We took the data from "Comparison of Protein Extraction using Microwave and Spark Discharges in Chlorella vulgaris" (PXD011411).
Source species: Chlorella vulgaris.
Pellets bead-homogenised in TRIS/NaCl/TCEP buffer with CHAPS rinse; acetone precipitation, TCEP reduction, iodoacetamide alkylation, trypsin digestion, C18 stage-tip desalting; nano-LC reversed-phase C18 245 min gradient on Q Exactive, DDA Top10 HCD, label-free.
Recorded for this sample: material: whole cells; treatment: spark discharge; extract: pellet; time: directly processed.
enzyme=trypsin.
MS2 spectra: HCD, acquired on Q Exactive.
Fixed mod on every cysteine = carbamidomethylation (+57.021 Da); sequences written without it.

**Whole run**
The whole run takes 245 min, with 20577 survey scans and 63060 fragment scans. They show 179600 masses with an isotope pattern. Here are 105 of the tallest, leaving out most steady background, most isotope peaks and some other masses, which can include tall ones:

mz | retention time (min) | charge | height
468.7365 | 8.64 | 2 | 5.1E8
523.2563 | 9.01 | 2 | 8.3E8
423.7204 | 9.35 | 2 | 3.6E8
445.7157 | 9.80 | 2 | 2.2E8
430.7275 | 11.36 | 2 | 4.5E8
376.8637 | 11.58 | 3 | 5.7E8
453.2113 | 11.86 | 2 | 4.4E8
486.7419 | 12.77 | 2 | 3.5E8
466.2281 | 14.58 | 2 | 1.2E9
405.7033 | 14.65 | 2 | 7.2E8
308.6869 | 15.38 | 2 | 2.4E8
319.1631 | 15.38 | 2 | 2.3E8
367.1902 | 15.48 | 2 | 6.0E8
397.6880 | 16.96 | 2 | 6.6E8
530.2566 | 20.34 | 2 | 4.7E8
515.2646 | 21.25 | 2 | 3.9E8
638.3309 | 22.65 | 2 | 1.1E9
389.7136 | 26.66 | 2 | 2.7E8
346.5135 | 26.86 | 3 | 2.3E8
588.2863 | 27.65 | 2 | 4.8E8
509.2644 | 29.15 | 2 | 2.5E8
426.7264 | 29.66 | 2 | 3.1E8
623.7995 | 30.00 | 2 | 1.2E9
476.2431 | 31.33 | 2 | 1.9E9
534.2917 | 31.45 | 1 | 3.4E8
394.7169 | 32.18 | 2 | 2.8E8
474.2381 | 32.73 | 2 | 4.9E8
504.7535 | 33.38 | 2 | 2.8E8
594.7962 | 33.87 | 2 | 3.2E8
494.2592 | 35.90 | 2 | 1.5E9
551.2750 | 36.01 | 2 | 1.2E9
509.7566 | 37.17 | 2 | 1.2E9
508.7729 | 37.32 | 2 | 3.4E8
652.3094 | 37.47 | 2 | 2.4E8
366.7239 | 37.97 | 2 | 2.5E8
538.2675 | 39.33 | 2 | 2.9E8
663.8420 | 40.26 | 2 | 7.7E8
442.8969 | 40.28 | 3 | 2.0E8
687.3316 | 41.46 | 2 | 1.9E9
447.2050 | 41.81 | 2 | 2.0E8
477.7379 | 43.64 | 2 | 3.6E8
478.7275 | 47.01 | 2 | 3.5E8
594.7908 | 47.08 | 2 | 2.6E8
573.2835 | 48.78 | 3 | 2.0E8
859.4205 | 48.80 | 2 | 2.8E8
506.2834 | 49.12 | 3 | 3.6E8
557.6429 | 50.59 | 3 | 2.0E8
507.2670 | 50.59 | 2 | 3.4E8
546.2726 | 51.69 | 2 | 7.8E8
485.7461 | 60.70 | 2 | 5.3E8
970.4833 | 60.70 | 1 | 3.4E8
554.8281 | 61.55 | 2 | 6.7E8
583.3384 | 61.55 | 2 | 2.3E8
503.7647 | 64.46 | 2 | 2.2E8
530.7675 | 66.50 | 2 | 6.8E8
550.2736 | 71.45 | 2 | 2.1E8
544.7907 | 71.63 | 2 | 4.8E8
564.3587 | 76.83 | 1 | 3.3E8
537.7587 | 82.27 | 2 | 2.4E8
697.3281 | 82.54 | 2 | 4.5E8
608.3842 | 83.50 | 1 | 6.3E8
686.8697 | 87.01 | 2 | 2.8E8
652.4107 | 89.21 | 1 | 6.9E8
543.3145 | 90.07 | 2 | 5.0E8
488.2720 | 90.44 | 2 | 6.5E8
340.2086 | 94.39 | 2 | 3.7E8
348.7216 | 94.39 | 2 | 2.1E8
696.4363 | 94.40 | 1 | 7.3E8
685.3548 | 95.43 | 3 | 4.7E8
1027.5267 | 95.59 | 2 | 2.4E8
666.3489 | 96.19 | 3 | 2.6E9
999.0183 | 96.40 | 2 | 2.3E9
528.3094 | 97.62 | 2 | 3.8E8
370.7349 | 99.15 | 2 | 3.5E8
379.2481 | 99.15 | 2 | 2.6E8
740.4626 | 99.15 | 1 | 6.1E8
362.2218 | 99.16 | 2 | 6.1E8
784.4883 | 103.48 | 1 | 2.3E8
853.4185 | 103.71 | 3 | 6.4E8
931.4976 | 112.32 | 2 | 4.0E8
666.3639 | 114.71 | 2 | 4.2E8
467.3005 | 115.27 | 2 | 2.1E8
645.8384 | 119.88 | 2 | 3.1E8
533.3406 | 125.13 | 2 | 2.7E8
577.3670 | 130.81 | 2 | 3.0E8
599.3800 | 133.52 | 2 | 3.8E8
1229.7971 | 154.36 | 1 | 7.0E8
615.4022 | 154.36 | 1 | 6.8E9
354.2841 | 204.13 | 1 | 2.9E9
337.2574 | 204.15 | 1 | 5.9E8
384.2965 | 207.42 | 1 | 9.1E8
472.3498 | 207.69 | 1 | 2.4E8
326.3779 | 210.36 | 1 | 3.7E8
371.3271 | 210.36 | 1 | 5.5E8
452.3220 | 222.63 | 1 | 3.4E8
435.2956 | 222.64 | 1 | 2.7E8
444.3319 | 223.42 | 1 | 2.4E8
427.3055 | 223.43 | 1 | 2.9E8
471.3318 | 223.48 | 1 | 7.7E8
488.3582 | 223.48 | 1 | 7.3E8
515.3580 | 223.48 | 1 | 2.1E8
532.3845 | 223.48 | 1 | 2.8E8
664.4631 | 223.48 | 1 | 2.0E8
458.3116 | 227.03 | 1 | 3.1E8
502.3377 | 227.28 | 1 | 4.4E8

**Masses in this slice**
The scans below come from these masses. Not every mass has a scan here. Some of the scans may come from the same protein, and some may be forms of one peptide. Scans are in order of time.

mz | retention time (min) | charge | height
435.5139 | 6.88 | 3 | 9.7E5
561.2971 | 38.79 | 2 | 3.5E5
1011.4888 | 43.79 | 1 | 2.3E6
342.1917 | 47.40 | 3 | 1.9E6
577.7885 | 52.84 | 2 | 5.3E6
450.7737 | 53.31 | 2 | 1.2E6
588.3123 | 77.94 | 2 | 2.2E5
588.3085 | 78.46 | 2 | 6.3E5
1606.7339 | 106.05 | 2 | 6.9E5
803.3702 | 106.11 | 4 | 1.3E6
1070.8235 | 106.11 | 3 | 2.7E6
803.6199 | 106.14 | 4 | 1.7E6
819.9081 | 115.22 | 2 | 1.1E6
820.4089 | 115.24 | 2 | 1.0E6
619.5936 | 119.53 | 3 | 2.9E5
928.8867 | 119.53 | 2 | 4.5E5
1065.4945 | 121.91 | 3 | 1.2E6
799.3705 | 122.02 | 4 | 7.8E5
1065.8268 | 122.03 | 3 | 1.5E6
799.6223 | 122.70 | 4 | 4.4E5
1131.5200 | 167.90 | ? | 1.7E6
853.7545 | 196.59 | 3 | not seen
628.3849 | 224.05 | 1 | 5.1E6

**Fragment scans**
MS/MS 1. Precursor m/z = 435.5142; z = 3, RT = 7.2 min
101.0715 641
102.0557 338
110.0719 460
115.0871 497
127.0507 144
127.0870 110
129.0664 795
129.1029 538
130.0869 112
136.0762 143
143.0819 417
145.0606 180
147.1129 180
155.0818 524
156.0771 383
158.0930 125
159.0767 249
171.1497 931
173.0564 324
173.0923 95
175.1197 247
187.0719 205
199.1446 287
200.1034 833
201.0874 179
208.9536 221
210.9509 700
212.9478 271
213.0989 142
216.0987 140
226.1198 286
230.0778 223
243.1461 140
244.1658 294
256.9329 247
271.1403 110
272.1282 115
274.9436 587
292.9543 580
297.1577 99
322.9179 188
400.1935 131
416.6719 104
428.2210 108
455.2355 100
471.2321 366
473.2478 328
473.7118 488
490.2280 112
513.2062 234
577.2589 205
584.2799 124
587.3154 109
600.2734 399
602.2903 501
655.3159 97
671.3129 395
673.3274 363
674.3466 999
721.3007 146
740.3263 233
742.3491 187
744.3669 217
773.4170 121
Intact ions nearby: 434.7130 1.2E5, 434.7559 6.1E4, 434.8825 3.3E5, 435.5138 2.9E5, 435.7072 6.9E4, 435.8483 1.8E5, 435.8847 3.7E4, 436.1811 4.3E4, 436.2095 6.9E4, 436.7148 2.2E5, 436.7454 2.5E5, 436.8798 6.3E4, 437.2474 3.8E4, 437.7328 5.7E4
Likeliest peptide: DGGEPQAHGGGEGH (0.90)
From: NADH dehydrogenase [ubiquinone] iron-sulfur protein 5 (D9Q98_004687, A0A9D4YXR6)
Matched peaks: 101.07 (immonium Q), 102.06 (immonium E), 110.07 (immonium H), 145.06 (a(2)), 156.08 (y(1)), 173.06 (b(2)), 213.10 (y(2)), 230.08 (b(3)), 473.71 (y(10)^2+), 513.21 (y(6)), 721.30 (y(8))

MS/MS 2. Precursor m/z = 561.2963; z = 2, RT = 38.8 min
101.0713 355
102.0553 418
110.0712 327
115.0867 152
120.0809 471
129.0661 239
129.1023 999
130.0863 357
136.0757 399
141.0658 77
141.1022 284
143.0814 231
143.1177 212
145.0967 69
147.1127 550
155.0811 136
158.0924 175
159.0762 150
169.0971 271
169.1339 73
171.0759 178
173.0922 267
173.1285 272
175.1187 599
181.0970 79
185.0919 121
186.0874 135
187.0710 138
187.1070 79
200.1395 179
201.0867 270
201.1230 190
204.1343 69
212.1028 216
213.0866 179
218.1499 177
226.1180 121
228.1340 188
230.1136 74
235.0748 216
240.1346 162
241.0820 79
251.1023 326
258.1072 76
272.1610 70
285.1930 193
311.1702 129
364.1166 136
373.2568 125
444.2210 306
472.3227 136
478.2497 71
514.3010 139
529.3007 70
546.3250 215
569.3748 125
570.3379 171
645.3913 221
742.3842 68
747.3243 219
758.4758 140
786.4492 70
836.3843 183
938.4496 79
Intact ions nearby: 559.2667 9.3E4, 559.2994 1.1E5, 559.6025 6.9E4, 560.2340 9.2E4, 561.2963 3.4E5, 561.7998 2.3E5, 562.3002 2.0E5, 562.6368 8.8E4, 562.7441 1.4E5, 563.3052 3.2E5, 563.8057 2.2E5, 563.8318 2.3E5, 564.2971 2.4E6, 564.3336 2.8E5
Likeliest peptide: M(+15.99)SELVQTVAK (0.99)
From: E1 ubiquitin-activating enzyme (D9Q98_002458, A0A9D4YZQ5)
Matched peaks: 101.07 (immonium Q), 102.06 (immonium E), 129.10 (y(1)-H2O), 130.09 (y(1)-NH3), 147.11 (y(1)), 171.08 (b(2)-CH4SO), 200.14 (y(2)-H2O), 201.12 (y(2)-NH3), 218.15 (y(2)), 235.07 (b(2)), 364.12 (b(3)), 529.30 (y(5)-NH3), 546.33 (y(5)), 645.39 (y(6)), 758.48 (y(7))

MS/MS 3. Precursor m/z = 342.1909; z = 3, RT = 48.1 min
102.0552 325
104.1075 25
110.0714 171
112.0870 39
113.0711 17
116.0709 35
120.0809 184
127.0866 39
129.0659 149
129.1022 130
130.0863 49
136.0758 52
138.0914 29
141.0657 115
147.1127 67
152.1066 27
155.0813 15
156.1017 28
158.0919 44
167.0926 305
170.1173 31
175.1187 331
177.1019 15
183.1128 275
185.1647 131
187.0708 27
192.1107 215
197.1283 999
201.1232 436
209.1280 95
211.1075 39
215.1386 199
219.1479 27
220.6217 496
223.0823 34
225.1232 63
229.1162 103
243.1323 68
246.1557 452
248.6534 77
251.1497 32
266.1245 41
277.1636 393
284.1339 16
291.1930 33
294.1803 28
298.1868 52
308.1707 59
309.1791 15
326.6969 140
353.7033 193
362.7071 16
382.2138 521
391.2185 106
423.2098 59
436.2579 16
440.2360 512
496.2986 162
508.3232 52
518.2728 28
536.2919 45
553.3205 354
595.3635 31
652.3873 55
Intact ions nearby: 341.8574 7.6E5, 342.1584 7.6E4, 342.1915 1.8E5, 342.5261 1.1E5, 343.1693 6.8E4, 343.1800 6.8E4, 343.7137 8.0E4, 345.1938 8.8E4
Likeliest peptide: no confident match

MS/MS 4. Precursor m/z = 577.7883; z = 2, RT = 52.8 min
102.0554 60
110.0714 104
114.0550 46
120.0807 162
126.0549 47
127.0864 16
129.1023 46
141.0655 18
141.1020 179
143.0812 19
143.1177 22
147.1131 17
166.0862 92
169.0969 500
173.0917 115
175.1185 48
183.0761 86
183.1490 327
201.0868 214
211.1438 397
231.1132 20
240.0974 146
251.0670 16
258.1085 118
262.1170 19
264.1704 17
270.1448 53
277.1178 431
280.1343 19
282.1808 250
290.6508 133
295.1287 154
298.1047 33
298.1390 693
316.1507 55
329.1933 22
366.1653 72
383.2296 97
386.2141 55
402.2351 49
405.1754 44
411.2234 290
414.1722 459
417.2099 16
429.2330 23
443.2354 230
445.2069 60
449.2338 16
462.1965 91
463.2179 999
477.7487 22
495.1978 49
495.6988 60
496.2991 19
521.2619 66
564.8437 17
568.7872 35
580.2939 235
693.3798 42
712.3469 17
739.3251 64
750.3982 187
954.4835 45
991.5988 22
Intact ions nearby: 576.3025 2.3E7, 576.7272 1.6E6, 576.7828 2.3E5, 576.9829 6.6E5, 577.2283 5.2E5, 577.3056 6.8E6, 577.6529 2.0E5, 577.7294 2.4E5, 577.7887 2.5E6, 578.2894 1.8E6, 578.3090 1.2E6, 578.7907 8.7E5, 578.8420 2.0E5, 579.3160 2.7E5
Likeliest peptide: (+42.01)-ASGFGIHGGPGR (0.99)
From: NADH dehydrogenase [ubiquinone] iron-sulfur protein 5 (D9Q98_004687, A0A9D4YXR6)
Matched peaks: 110.07 (immonium H), 114.06 (b(1)), 120.08 (immonium F), 173.09 (a(2)), 175.12 (y(1)), 183.08 (b(2)-H2O), 201.09 (b(2)), 240.10 (b(3)-H2O), 258.11 (b(3)), 262.12 (int(GFG)), 290.65 (y(6)^2+), 329.19 (y(3)), 386.21 (y(4)), 405.18 (b(4)), 443.24 (y(5)), 449.23 (y(9)^2+), 462.20 (b(5)), 477.75 (y(10)^2+), 521.26 (y(11)^2+), 568.79 (parent-H2O^2+), 580.29 (y(6)), 693.38 (y(7)), 712.35 (b(7)), 750.40 (y(8)), 954.48 (y(10))

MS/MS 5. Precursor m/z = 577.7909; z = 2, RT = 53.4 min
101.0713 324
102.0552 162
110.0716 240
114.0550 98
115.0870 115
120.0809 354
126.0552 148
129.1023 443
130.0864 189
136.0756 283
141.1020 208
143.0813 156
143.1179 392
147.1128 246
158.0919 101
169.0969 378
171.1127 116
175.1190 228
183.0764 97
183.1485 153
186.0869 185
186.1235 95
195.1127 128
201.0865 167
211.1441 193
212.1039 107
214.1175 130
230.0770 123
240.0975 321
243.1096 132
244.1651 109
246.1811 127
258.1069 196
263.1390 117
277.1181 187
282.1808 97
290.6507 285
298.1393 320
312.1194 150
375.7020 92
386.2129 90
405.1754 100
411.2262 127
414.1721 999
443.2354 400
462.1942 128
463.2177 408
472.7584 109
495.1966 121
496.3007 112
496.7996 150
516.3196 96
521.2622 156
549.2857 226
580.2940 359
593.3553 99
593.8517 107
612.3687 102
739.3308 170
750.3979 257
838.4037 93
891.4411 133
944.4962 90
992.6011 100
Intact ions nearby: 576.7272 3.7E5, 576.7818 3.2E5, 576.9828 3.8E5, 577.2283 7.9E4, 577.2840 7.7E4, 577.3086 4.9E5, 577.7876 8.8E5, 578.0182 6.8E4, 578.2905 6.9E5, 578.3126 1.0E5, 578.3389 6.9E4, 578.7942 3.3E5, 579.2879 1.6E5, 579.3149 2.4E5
Same precursor as scan 4. The peaks in common include scan 4's b(5), y(1), y(4), y(5), y(6), y(6)^2+, y(8) and y(11)^2+.
Likeliest peptide: (+42.01)-ASGFGIHGGPGR (0.99)
From: NADH dehydrogenase [ubiquinone] iron-sulfur protein 5 (D9Q98_004687, A0A9D4YXR6)
Matched peaks: 110.07 (immonium H), 114.06 (b(1)), 120.08 (immonium F), 158.09 (y(1)-NH3), 175.12 (y(1)), 183.08 (b(2)-H2O), 201.09 (b(2)), 212.10 (int(GGP)), 240.10 (b(3)-H2O), 258.11 (b(3)), 290.65 (y(6)^2+), 375.70 (y(8)^2+), 386.21 (y(4)), 405.18 (b(4)), 443.24 (y(5)), 462.19 (b(5)), 521.26 (y(11)^2+), 580.29 (y(6)), 750.40 (y(8))

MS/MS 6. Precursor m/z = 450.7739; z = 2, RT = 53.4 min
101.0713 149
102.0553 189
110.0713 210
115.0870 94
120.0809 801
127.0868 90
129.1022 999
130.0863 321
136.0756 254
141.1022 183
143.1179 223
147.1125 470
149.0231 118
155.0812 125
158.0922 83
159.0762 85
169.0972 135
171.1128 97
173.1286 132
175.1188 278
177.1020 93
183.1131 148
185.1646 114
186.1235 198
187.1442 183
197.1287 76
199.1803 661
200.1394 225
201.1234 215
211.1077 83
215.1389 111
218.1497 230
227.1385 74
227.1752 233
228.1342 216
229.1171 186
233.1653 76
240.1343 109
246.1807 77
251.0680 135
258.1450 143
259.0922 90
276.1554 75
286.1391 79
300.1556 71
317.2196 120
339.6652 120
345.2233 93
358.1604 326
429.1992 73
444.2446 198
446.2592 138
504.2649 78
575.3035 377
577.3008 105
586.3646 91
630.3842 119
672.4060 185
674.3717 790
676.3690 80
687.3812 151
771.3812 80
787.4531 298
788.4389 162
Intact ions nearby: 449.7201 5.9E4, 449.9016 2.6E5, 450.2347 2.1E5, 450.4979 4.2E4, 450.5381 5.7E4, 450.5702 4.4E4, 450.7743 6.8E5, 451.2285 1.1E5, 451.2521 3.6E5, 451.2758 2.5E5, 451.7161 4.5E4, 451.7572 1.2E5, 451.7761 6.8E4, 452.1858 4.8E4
Likeliest peptide: ILVEEVAK (0.99)
From: Uncharacterized protein (D9Q98_009539, A0A9D4YSR0)
Matched peaks: 102.06 (immonium E), 129.10 (y(1)-H2O), 130.09 (y(1)-NH3), 147.11 (y(1)), 199.18 (a(2)), 200.14 (y(2)-H2O), 201.12 (y(2)-NH3), 218.15 (y(2)), 227.18 (b(2)), 300.16 (int(EVA)), 317.22 (y(3)), 358.16 (int(VEE)), 429.20 (int(EEVA)), 446.26 (y(4)), 575.30 (y(5)), 674.37 (y(6)), 787.45 (y(7))

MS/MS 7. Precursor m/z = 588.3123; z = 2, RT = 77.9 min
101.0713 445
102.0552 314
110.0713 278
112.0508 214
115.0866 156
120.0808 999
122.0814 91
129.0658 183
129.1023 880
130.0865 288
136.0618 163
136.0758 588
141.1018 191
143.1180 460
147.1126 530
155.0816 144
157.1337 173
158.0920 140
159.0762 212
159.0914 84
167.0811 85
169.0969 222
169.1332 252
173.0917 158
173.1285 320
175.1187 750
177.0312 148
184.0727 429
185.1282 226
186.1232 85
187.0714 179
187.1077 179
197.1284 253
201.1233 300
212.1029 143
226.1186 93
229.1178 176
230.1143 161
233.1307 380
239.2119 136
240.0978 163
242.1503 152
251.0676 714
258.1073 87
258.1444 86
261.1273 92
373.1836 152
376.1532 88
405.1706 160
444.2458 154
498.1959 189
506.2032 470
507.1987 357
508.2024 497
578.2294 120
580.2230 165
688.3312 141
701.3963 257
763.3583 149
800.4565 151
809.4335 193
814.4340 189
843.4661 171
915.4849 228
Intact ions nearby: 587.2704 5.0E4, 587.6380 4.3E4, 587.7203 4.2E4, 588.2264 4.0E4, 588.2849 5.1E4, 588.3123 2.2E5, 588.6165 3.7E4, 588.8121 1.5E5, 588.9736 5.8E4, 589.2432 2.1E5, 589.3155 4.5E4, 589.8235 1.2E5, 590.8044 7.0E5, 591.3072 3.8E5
Likeliest peptide: M(+15.99)LDVGADVLAR (0.90)
From: Chromo domain-containing protein (D9Q98_008091, A0A9D4YSS0)
Matched peaks: 158.09 (y(1)-NH3), 175.12 (y(1)), 197.13 (b(2)-CH4SO), 233.13 (a(2)), 261.13 (b(2)), 376.15 (b(3)), 701.40 (y(7)), 800.46 (y(8)), 915.48 (y(9))

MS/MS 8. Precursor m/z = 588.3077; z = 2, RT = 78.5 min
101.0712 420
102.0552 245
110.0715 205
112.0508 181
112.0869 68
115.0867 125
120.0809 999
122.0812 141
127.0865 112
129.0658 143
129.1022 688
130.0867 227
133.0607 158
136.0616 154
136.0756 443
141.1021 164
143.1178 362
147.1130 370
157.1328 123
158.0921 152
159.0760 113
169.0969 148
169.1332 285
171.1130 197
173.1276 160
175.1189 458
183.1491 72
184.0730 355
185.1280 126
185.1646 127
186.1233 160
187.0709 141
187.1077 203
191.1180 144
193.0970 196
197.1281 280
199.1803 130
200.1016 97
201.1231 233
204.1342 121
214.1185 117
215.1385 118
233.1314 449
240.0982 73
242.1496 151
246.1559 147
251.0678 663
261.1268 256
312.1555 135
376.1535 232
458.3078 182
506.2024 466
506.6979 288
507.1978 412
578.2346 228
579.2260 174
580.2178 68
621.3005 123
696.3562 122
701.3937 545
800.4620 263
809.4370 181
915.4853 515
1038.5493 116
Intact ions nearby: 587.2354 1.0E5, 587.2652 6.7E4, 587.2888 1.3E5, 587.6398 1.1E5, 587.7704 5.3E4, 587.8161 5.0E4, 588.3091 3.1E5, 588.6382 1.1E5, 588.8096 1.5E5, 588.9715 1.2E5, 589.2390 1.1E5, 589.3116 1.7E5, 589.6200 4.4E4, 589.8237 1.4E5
The same precursor as scan 7. The peaks in common include that scan's b(2), b(3), y(1), y(7), y(8) and y(9).
Likeliest peptide: M(+15.99)LDVGADVLAR (0.99)
From: Chromo domain-containing protein (D9Q98_008091, A0A9D4YSS0)
Matched peaks: 112.09 (immonium R-NH3), 158.09 (y(1)-NH3), 175.12 (y(1)), 197.13 (b(2)-CH4SO), 233.13 (a(2)), 246.16 (y(2)), 261.13 (b(2)), 312.16 (b(3)-CH4SO), 376.15 (b(3)), 458.31 (y(4)), 701.39 (y(7)), 800.46 (y(8)), 915.49 (y(9))

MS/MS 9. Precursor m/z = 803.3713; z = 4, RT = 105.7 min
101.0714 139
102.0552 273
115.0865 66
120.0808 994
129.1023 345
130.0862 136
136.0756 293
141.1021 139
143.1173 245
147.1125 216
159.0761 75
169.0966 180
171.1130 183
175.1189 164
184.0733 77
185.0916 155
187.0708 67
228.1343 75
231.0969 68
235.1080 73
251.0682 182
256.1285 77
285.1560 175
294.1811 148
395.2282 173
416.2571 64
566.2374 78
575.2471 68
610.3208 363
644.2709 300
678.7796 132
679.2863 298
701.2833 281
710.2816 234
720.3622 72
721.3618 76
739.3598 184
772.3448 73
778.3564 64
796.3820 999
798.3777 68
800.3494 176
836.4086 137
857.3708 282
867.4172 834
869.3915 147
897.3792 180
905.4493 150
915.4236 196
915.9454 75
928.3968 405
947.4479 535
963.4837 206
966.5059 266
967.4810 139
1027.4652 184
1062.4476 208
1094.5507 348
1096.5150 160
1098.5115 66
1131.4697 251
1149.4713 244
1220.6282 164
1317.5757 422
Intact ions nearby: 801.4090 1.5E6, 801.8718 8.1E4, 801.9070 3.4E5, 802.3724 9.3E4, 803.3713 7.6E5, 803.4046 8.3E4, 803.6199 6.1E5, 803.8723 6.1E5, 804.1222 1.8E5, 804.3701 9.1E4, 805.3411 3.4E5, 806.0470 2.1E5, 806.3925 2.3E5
Likeliest peptide: IPDGTCPSSFSPAPPTM(+15.99)EEVGAVAGEGSATFK (0.90)
From: Blue (type 1) copper domain-containing protein (D9Q98_000205, A0A9D4TXT7)
Matched peaks: 102.06 (immonium E), 120.08 (immonium F), 129.10 (y(1)-H2O), 130.09 (y(1)-NH3), 141.10 (int(PA-CO)), 143.12 (int(AV-CO)), 147.11 (y(1)), 159.08 (int(GT)), 169.10 (int(PA)), 171.11 (int(AV)), 185.09 (int(PS)), 187.07 (int(GE)), 228.13 (int(VGA)), 235.11 (int(SF)), 256.13 (int(SPA)), 294.18 (y(2)), 395.23 (y(3)), 610.32 (y(6)), 644.27 (b(6)), 701.28 (int(PPTM(+15.99)EE)), 739.36 (y(7)), 796.38 (y(8)), 867.42 (y(9)), 897.38 (b(9)-H2O), 947.45 (y(19)^2+), 1062.45 (b(10)), 1094.55 (y(12)), 1131.47 (b(11)-H2O), 1317.58 (b(13))

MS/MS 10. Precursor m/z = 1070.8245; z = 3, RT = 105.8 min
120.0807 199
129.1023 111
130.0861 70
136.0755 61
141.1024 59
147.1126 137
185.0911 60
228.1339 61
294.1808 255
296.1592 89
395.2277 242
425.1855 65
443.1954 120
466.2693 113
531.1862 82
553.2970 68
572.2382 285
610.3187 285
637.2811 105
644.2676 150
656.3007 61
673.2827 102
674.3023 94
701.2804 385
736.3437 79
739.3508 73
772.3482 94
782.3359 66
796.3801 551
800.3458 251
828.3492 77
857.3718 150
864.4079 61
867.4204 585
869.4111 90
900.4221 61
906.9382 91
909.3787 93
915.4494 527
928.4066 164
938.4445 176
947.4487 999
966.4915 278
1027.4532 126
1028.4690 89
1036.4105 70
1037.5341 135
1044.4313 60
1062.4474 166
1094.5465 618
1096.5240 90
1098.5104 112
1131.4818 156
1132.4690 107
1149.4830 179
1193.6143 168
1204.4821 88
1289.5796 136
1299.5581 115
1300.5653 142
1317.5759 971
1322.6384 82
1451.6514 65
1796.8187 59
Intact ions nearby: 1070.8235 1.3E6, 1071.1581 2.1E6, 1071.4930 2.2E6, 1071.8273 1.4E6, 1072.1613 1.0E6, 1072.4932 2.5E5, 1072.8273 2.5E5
The same neutral mass as scan 9, at another charge and at about the same time. Shared peaks include that scan's y(2), y(3), y(6), y(7), y(8), y(9), y(12) and y(19)^2+.
Likeliest peptide: IPDGTCPSSFSPAPPTM(+15.99)EEVGAVAGEGSATFK (0.99)
From: Blue (type 1) copper domain-containing protein (D9Q98_000205, A0A9D4TXT7)
Matched peaks: 120.08 (immonium F), 129.10 (y(1)-H2O), 130.09 (y(1)-NH3), 147.11 (y(1)), 185.09 (int(PS)), 228.13 (int(VGA)), 294.18 (y(2)), 296.16 (int(PPT)), 395.23 (y(3)), 443.20 (int(PPTM(+15.99))), 466.27 (y(4)), 531.19 (int(PDGTC)), 553.30 (y(5)), 572.24 (int(PPTM(+15.99)E)), 610.32 (y(6)), 644.27 (b(6)), 701.28 (int(PPTM(+15.99)EE)), 739.35 (y(7)), 796.38 (y(8)), 828.35 (b(8)), 867.42 (y(9)), 915.45 (y(19)-CH4SO^2+), 938.44 (y(19)-H2O^2+), 947.45 (y(19)^2+), 966.49 (y(10)), 1037.53 (y(11)), 1044.43 (b(10)-H2O), 1062.45 (b(10)), 1094.55 (y(12)), 1131.48 (b(11)-H2O), 1149.48 (b(11)), 1193.61 (y(13)), 1289.58 (a(13)), 1299.56 (b(13)-H2O), 1300.57 (b(13)-H2O isotope), 1317.58 (b(13)), 1322.64 (y(14)), 1796.82 (y(18))

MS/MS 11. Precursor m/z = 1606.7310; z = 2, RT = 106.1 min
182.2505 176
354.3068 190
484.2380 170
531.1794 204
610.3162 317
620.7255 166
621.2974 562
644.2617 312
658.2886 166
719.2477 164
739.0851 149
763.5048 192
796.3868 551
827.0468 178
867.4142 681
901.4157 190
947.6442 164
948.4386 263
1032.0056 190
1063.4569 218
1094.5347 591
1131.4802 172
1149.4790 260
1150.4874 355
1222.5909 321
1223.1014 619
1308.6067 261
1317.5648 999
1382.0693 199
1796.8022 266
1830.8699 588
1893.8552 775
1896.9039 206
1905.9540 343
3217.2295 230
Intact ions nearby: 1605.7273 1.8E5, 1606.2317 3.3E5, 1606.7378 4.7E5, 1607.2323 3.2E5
Likeliest peptide: IPDGTCPSSFSPAPPTM(+15.99)EEVGAVAGEGSATFK with an M+2 precursor (0.90)
From: Blue (type 1) copper domain-containing protein (D9Q98_000205, A0A9D4TXT7)
Matched peaks: 484.24 (b(5)), 531.18 (int(PDGTC)), 610.32 (y(6)), 644.26 (b(6)), 796.39 (y(8)), 867.41 (y(9)), 1094.53 (y(12)), 1131.48 (b(11)-H2O), 1149.48 (b(11)), 1150.49 (b(11) isotope), 1317.56 (b(13)), 1796.80 (y(18)), 1893.86 (y(19))

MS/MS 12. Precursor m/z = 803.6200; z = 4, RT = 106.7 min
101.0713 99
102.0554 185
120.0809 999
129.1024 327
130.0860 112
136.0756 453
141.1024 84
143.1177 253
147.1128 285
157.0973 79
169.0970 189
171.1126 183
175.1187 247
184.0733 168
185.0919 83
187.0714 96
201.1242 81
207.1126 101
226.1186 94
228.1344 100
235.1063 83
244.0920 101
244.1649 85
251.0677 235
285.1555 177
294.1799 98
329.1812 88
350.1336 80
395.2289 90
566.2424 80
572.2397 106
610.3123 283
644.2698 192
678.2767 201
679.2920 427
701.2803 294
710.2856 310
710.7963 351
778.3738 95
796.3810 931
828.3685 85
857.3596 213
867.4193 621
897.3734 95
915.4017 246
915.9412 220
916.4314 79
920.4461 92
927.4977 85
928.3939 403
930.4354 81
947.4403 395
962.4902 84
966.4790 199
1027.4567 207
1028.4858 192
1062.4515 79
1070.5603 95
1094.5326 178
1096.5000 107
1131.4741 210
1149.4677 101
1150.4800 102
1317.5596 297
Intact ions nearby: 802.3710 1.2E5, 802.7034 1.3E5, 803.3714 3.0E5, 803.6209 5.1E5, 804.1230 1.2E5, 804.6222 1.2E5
Likeliest peptide: IPDGTCPSSFSPAPPTM(+15.99)EEVGAVAGEGSATFK with an M+1 precursor (0.85) or something unlisted (0.15)
From: Blue (type 1) copper domain-containing protein (D9Q98_000205, A0A9D4TXT7)
Matched peaks: 102.06 (immonium E), 120.08 (immonium F), 129.10 (y(1)-H2O), 130.09 (y(1)-NH3), 141.10 (int(PA-CO)), 143.12 (int(AV-CO)), 147.11 (y(1)), 157.10 (int(VG)), 169.10 (int(PA)), 171.11 (int(AV)), 185.09 (int(PS)), 187.07 (int(GE)), 207.11 (int(SF-CO)), 228.13 (int(VGA)), 235.11 (int(SF)), 244.09 (int(GEG)), 294.18 (y(2)), 395.23 (y(3)), 572.24 (int(PPTM(+15.99)E)), 610.31 (y(6)), 644.27 (b(6)), 701.28 (int(PPTM(+15.99)EE)), 778.37 (y(8)-H2O), 796.38 (y(8)), 828.37 (b(8)), 867.42 (y(9)), 897.37 (b(9)-H2O), 915.40 (b(9)), 947.44 (y(19)^2+), 966.48 (y(10)), 1062.45 (b(10)), 1094.53 (y(12)), 1131.47 (b(11)-H2O), 1149.47 (b(11)), 1150.48 (b(11) isotope), 1317.56 (b(13))

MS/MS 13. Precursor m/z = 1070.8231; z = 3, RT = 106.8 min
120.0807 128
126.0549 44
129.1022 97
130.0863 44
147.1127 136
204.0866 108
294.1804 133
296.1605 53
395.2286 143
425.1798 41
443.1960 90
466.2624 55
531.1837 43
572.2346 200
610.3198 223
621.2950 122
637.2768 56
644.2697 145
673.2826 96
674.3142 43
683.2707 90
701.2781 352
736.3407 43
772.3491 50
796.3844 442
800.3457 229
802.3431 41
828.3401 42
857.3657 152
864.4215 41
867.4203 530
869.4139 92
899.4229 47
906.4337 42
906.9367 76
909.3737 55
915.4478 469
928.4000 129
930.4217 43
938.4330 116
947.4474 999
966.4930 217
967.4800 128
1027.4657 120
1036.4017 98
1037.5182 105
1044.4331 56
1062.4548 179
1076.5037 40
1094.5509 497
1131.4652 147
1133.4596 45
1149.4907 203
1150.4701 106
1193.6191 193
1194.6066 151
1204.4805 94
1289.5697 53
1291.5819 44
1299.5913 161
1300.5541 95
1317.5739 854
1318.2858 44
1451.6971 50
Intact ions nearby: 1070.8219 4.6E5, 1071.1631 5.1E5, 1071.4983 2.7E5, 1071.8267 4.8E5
The same precursor as scan 10. The peaks in common include scan 10's y(6), y(8), y(9), y(10), y(11), y(12), y(13) and y(19)^2+.
Likeliest peptide: IPDGTCPSSFSPAPPTM(+15.99)EEVGAVAGEGSATFK (0.99)
From: Blue (type 1) copper domain-containing protein (D9Q98_000205, A0A9D4TXT7)
Matched peaks: 120.08 (immonium F), 129.10 (y(1)-H2O), 130.09 (y(1)-NH3), 147.11 (y(1)), 294.18 (y(2)), 296.16 (int(PPT)), 395.23 (y(3)), 443.20 (int(PPTM(+15.99))), 466.26 (y(4)), 531.18 (int(PDGTC)), 572.23 (int(PPTM(+15.99)E)), 610.32 (y(6)), 644.27 (b(6)), 701.28 (int(PPTM(+15.99)EE)), 796.38 (y(8)), 867.42 (y(9)), 915.45 (y(19)-CH4SO^2+), 938.43 (y(19)-H2O^2+), 947.45 (y(19)^2+), 966.49 (y(10)), 1037.52 (y(11)), 1044.43 (b(10)-H2O), 1062.45 (b(10)), 1094.55 (y(12)), 1131.47 (b(11)-H2O), 1149.49 (b(11)), 1193.62 (y(13)), 1317.57 (b(13)), 1451.70 (y(15))

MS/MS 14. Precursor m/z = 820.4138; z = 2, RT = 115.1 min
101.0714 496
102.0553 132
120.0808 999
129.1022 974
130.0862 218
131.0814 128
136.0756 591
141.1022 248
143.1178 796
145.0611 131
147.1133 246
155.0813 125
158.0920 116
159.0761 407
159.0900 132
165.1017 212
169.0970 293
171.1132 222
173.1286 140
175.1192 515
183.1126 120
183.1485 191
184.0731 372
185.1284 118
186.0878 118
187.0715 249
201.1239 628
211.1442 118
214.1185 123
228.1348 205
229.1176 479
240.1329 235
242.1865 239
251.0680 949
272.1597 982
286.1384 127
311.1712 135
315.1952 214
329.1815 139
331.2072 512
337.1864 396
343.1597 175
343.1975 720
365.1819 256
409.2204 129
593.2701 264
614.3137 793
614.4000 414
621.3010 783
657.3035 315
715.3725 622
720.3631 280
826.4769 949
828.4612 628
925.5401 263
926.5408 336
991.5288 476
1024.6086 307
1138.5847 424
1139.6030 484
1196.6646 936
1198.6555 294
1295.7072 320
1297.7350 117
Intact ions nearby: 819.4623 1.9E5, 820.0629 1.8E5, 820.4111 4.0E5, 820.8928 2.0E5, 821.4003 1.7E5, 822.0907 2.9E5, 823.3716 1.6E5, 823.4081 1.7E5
Likeliest peptide: DLGSQFYLTPADVGR with an M+1 precursor (0.99)
From: E1 ubiquitin-activating enzyme (D9Q98_002458, A0A9D4YZQ5)
Matched peaks: 101.07 (immonium Q), 120.08 (immonium F), 136.08 (immonium Y), 158.09 (y(1)-NH3), 175.12 (y(1)), 201.12 (a(2)), 229.12 (b(2)), 286.14 (b(3)), 331.21 (y(3)), 343.16 (int(ADVG)), 715.37 (y(7)), 828.46 (y(8)), 991.53 (y(9)), 1138.58 (y(10))

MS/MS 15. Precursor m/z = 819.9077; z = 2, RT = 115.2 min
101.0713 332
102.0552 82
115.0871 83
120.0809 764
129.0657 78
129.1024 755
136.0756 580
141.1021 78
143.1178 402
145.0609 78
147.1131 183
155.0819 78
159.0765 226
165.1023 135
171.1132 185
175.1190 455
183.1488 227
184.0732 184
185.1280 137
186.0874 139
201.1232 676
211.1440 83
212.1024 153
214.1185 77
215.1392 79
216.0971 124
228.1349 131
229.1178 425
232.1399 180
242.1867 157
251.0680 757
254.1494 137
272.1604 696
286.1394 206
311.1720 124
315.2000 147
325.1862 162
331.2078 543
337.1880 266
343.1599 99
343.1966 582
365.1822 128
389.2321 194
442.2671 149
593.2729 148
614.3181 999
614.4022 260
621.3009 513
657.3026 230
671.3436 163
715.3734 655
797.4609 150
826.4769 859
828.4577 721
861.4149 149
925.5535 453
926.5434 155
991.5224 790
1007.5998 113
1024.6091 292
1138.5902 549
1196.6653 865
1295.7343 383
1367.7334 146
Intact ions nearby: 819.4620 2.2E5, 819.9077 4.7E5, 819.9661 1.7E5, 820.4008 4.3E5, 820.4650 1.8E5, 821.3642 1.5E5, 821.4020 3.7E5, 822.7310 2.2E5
Likeliest peptide: DLGSQFYLTPADVGR (0.99)
From: E1 ubiquitin-activating enzyme (D9Q98_002458, A0A9D4YZQ5)
Matched peaks: 101.07 (immonium Q), 120.08 (immonium F), 136.08 (immonium Y), 175.12 (y(1)), 201.12 (a(2)), 229.12 (b(2)), 232.14 (y(2)), 286.14 (b(3)), 331.21 (y(3)), 343.16 (int(ADVG)), 715.37 (y(7)), 828.46 (y(8)), 991.52 (y(9)), 1138.59 (y(10))

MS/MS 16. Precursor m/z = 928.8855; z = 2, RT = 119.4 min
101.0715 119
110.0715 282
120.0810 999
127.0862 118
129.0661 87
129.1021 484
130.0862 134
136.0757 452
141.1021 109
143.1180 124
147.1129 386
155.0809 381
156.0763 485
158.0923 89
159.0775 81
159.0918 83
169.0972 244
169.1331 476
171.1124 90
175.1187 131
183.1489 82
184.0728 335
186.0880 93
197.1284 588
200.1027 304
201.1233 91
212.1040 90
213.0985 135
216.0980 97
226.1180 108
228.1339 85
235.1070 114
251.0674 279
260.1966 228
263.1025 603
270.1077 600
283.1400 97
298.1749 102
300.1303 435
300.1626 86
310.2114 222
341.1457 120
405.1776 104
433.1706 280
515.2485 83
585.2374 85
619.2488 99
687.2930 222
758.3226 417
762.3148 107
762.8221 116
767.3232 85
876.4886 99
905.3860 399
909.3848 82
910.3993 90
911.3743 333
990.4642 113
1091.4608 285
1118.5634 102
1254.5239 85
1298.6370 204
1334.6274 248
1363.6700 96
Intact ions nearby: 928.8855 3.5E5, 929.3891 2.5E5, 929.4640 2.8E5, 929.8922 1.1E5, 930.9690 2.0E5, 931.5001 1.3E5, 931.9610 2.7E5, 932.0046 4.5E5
Likeliest peptide: FDAPGDYWFACQVSGH (0.99)
From: Blue (type 1) copper domain-containing protein (D9Q98_000205, A0A9D4TXT7)
Matched peaks: 101.07 (immonium Q), 110.07 (immonium H), 120.08 (immonium F), 136.08 (immonium Y), 156.08 (y(1)), 159.09 (immonium W), 213.10 (y(2)), 226.12 (int(APG)), 235.11 (a(2)), 263.10 (b(2)), 270.11 (int(PGD)), 300.13 (y(3)), 341.15 (int(DAPG)), 433.17 (int(PGDY)), 585.24 (b(6)-H2O), 619.25 (y(10)-NH3^2+), 687.29 (y(6)), 758.32 (y(7)), 762.31 (y(13)^2+), 762.82 (y(13)^2+ isotope), 905.39 (y(8)), 1091.46 (y(9)), 1254.52 (y(10))

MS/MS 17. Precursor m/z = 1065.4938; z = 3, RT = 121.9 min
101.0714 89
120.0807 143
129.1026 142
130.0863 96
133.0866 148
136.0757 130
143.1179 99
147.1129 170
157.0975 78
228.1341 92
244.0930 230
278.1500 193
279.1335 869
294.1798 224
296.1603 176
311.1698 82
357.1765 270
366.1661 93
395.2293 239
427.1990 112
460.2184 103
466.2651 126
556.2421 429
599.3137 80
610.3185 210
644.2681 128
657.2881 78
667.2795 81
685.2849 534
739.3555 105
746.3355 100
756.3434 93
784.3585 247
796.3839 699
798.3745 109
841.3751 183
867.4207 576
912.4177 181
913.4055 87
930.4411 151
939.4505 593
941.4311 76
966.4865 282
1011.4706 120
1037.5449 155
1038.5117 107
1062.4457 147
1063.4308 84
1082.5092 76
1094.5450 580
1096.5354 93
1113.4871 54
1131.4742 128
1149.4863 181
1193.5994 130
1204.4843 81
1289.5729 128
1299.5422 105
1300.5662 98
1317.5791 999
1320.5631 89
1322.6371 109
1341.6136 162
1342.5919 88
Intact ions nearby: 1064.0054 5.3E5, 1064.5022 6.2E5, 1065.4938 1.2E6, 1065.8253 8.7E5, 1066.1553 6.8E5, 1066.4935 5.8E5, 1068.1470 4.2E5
Relative to scan 13, this peptide measures about 15.99 Da lighter. The peaks in common include scan 13's y(3), y(4), y(6), y(8), y(9), y(10), y(12) and y(13). Shifted by that mass, divided by the ion's charge: scan 13's y(19)^2+ to 939.45.
Likeliest peptide: IPDGTCPSSFSPAPPTMEEVGAVAGEGSATFK (0.99)
From: Blue (type 1) copper domain-containing protein (D9Q98_000205, A0A9D4TXT7)
Matched peaks: 120.08 (immonium F), 129.10 (y(1)-H2O), 130.09 (y(1)-NH3), 147.11 (y(1)), 157.10 (int(VG)), 228.13 (int(VGA)), 244.09 (int(GEG)), 278.15 (int(PPT-H2O)), 294.18 (y(2)), 296.16 (int(PPT)), 357.18 (int(EVGA)), 395.23 (y(3)), 427.20 (int(PPTM)), 466.27 (y(4)), 556.24 (int(PPTME)), 610.32 (y(6)), 644.27 (b(6)), 685.28 (int(PPTMEE)), 739.36 (y(7)), 796.38 (y(8)), 867.42 (y(9)), 930.44 (y(19)-H2O^2+), 939.45 (y(19)^2+), 966.49 (y(10)), 1062.45 (b(10)), 1094.55 (y(12)), 1131.47 (b(11)-H2O), 1149.49 (b(11)), 1193.60 (y(13)), 1289.57 (a(13)), 1317.58 (b(13)), 1322.64 (y(14))

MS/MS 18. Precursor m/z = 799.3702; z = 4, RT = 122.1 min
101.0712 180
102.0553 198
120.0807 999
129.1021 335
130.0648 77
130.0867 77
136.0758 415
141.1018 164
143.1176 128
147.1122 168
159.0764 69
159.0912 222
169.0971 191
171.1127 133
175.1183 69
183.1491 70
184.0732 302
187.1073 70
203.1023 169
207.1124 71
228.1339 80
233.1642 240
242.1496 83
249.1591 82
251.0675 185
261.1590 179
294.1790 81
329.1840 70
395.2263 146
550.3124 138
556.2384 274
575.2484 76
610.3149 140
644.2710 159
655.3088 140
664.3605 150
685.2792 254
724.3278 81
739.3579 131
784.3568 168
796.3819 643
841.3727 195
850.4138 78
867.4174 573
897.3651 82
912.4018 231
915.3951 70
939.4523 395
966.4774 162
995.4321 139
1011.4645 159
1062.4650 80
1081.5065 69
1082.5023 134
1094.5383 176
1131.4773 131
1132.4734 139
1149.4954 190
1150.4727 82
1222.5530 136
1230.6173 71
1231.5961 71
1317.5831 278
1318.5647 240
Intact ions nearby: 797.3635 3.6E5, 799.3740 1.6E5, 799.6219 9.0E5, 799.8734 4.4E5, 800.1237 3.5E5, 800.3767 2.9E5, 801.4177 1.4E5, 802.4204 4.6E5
Same neutral mass as scan 17, in a different charge state and at about the same time. The peaks in common include scan 17's y(3), y(6), y(7), y(8), y(9), y(10), y(12) and y(19)^2+.
Likeliest peptide: IPDGTCPSSFSPAPPTMEEVGAVAGEGSATFK (0.90)
From: Blue (type 1) copper domain-containing protein (D9Q98_000205, A0A9D4TXT7)
Matched peaks: 102.06 (immonium E), 120.08 (immonium F), 129.10 (y(1)-H2O), 130.09 (y(1)-NH3), 141.10 (int(PA-CO)), 143.12 (int(AV-CO)), 147.11 (y(1)), 159.08 (int(GT)), 169.10 (int(PA)), 171.11 (int(AV)), 183.15 (a(2)), 228.13 (int(VGA)), 242.15 (int(AVA)), 294.18 (y(2)), 395.23 (y(3)), 556.24 (int(PPTME)), 610.31 (y(6)), 644.27 (b(6)), 685.28 (int(PPTMEE)), 739.36 (y(7)), 796.38 (y(8)), 867.42 (y(9)), 897.37 (b(9)-H2O), 915.40 (b(9)), 939.45 (y(19)^2+), 966.48 (y(10)), 1062.47 (b(10)), 1094.54 (y(12)), 1131.48 (b(11)-H2O), 1132.47 (b(11)-H2O isotope), 1149.50 (b(11)), 1317.58 (b(13))

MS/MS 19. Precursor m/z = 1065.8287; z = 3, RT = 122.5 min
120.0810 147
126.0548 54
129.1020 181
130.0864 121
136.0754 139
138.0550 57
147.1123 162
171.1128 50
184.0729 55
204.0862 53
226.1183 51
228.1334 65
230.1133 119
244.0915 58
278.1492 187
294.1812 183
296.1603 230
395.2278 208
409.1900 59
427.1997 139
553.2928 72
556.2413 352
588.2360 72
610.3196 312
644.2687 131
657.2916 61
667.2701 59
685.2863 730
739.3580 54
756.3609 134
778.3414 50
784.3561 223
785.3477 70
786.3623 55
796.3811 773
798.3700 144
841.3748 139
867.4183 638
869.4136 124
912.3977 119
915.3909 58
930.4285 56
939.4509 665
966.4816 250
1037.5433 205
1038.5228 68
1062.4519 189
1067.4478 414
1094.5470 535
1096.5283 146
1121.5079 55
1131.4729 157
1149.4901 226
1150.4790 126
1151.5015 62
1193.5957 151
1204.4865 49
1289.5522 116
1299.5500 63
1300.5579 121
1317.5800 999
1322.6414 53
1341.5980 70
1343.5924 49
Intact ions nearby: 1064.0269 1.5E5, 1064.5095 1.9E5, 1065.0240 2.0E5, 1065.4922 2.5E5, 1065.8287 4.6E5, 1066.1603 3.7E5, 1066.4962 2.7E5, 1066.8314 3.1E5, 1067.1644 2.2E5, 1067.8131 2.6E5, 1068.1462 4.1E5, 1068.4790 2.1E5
Likeliest peptide: IPDGTCPSSFSPAPPTMEEVGAVAGEGSATFK with an M+1 precursor (0.99)
From: Blue (type 1) copper domain-containing protein (D9Q98_000205, A0A9D4TXT7)
Matched peaks: 120.08 (immonium F), 129.10 (y(1)-H2O), 130.09 (y(1)-NH3), 147.11 (y(1)), 171.11 (int(AV)), 228.13 (int(VGA)), 244.09 (int(GEG)), 278.15 (int(PPT-H2O)), 294.18 (y(2)), 296.16 (int(PPT)), 395.23 (y(3)), 427.20 (int(PPTM)), 553.29 (y(5)), 556.24 (int(PPTME)), 588.24 (int(PTMEE)), 610.32 (y(6)), 644.27 (b(6)), 685.29 (int(PPTMEE)), 739.36 (y(7)), 796.38 (y(8)), 867.42 (y(9)), 915.39 (b(9)), 930.43 (y(19)-H2O^2+), 939.45 (y(19)^2+), 966.48 (y(10)), 1062.45 (b(10)), 1094.55 (y(12)), 1131.47 (b(11)-H2O), 1149.49 (b(11)), 1193.60 (y(13)), 1299.55 (b(13)-H2O), 1300.56 (b(13)-H2O isotope), 1317.58 (b(13)), 1322.64 (y(14))

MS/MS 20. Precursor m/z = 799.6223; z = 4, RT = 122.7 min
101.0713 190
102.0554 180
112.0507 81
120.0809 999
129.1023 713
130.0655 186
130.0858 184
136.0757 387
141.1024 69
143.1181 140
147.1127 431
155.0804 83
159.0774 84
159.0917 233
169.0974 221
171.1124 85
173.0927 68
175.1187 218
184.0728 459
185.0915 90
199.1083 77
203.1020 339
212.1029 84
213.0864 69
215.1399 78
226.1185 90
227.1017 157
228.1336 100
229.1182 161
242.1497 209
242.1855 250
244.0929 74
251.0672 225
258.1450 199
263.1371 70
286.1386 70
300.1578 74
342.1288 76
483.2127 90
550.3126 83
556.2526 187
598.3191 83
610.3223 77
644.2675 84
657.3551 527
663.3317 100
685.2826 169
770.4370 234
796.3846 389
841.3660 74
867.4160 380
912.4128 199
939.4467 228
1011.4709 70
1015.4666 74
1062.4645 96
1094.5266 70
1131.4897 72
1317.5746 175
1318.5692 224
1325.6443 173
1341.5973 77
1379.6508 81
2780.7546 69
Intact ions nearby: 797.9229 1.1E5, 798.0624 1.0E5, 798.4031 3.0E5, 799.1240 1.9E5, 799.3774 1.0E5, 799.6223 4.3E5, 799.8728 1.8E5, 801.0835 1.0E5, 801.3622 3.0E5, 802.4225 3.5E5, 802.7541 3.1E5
Likeliest peptide: IPDGTCPSSFSPAPPTMEEVGAVAGEGSATFK with an M+1 precursor (0.90)
From: Blue (type 1) copper domain-containing protein (D9Q98_000205, A0A9D4TXT7)
Matched peaks: 102.06 (immonium E), 120.08 (immonium F), 129.10 (y(1)-H2O), 130.09 (y(1)-NH3), 147.11 (y(1)), 228.13 (int(VGA)), 242.15 (int(AVA)), 244.09 (int(GEG)), 286.14 (int(EVG)), 610.32 (y(6)), 644.27 (b(6)), 685.28 (int(PPTMEE)), 796.38 (y(8)), 867.42 (y(9)), 939.45 (y(19)^2+), 1062.46 (b(10)), 1094.53 (y(12)), 1131.49 (b(11)-H2O), 1317.57 (b(13)), 1318.57 (b(13) isotope)

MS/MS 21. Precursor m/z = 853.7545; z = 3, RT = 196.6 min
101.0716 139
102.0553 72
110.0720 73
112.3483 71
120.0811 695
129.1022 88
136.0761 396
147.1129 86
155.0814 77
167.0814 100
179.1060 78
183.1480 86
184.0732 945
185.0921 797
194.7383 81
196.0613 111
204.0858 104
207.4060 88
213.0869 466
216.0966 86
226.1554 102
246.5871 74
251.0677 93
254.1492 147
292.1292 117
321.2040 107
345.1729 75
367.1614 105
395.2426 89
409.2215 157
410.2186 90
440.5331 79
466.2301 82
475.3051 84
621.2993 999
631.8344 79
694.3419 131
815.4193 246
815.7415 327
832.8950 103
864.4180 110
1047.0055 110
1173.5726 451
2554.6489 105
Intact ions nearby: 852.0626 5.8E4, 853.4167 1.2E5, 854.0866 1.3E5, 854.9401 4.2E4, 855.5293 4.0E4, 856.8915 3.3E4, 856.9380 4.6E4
Likeliest peptide: no confident match

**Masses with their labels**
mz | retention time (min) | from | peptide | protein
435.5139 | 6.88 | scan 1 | DGGEPQAHGGGEGH | NADH dehydrogenase [ubiquinone] iron-sulfur protein 5 (A0A9D4YXR6)
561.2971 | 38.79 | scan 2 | M(+15.99)SELVQTVAK | E1 ubiquitin-activating enzyme (A0A9D4YZQ5)
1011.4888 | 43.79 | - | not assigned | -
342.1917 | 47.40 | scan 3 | not assigned | -
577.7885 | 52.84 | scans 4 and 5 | (+42.01)-ASGFGIHGGPGR | NADH dehydrogenase [ubiquinone] iron-sulfur protein 5 (A0A9D4YXR6)
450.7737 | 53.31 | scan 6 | ILVEEVAK | Uncharacterized protein (A0A9D4YSR0)
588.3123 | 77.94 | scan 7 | M(+15.99)LDVGADVLAR | Chromo domain-containing protein (A0A9D4YSS0)
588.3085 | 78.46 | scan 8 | M(+15.99)LDVGADVLAR | Chromo domain-containing protein (A0A9D4YSS0)
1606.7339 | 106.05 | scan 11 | IPDGTCPSSFSPAPPTM(+15.99)EEVGAVAGEGSATFK with an M+2 precursor | Blue (type 1) copper domain-containing protein (A0A9D4TXT7)
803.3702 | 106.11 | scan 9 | IPDGTCPSSFSPAPPTM(+15.99)EEVGAVAGEGSATFK | Blue (type 1) copper domain-containing protein (A0A9D4TXT7)
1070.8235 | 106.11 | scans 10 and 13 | IPDGTCPSSFSPAPPTM(+15.99)EEVGAVAGEGSATFK | Blue (type 1) copper domain-containing protein (A0A9D4TXT7)
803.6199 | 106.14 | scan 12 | IPDGTCPSSFSPAPPTM(+15.99)EEVGAVAGEGSATFK with an M+1 precursor | Blue (type 1) copper domain-containing protein (A0A9D4TXT7)
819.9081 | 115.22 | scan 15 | DLGSQFYLTPADVGR | E1 ubiquitin-activating enzyme (A0A9D4YZQ5)
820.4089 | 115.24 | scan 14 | DLGSQFYLTPADVGR with an M+1 precursor | E1 ubiquitin-activating enzyme (A0A9D4YZQ5)
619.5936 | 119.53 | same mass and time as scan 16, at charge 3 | FDAPGDYWFACQVSGH | Blue (type 1) copper domain-containing protein (A0A9D4TXT7)
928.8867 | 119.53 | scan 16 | FDAPGDYWFACQVSGH | Blue (type 1) copper domain-containing protein (A0A9D4TXT7)
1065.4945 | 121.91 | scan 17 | IPDGTCPSSFSPAPPTMEEVGAVAGEGSATFK | Blue (type 1) copper domain-containing protein (A0A9D4TXT7)
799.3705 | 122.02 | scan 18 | IPDGTCPSSFSPAPPTMEEVGAVAGEGSATFK | Blue (type 1) copper domain-containing protein (A0A9D4TXT7)
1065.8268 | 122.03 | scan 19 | IPDGTCPSSFSPAPPTMEEVGAVAGEGSATFK with an M+1 precursor | Blue (type 1) copper domain-containing protein (A0A9D4TXT7)
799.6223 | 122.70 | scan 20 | IPDGTCPSSFSPAPPTMEEVGAVAGEGSATFK with an M+1 precursor | Blue (type 1) copper domain-containing protein (A0A9D4TXT7)
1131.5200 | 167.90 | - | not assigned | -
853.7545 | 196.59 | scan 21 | not assigned | -
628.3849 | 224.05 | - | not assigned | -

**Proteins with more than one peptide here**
- Scans 1, 4 and 5: 2 peptides of NADH dehydrogenase [ubiquinone] iron-sulfur protein 5 (D9Q98_004687, A0A9D4YXR6). These scans cover residues 2-13 and 66-79 of its 79 residues.
- Scans 2, 14 and 15: 2 peptides of E1 ubiquitin-activating enzyme (D9Q98_002458, A0A9D4YZQ5). These scans cover residues 101-115 and 1000-1009 of its 1043 residues.
- Scans 9, 10, 11, 12, 13, 16, 17, 18, 19 and 20: 2 peptides of Blue (type 1) copper domain-containing protein (D9Q98_000205, A0A9D4TXT7). These scans cover residues 97-144 of its 156 residues.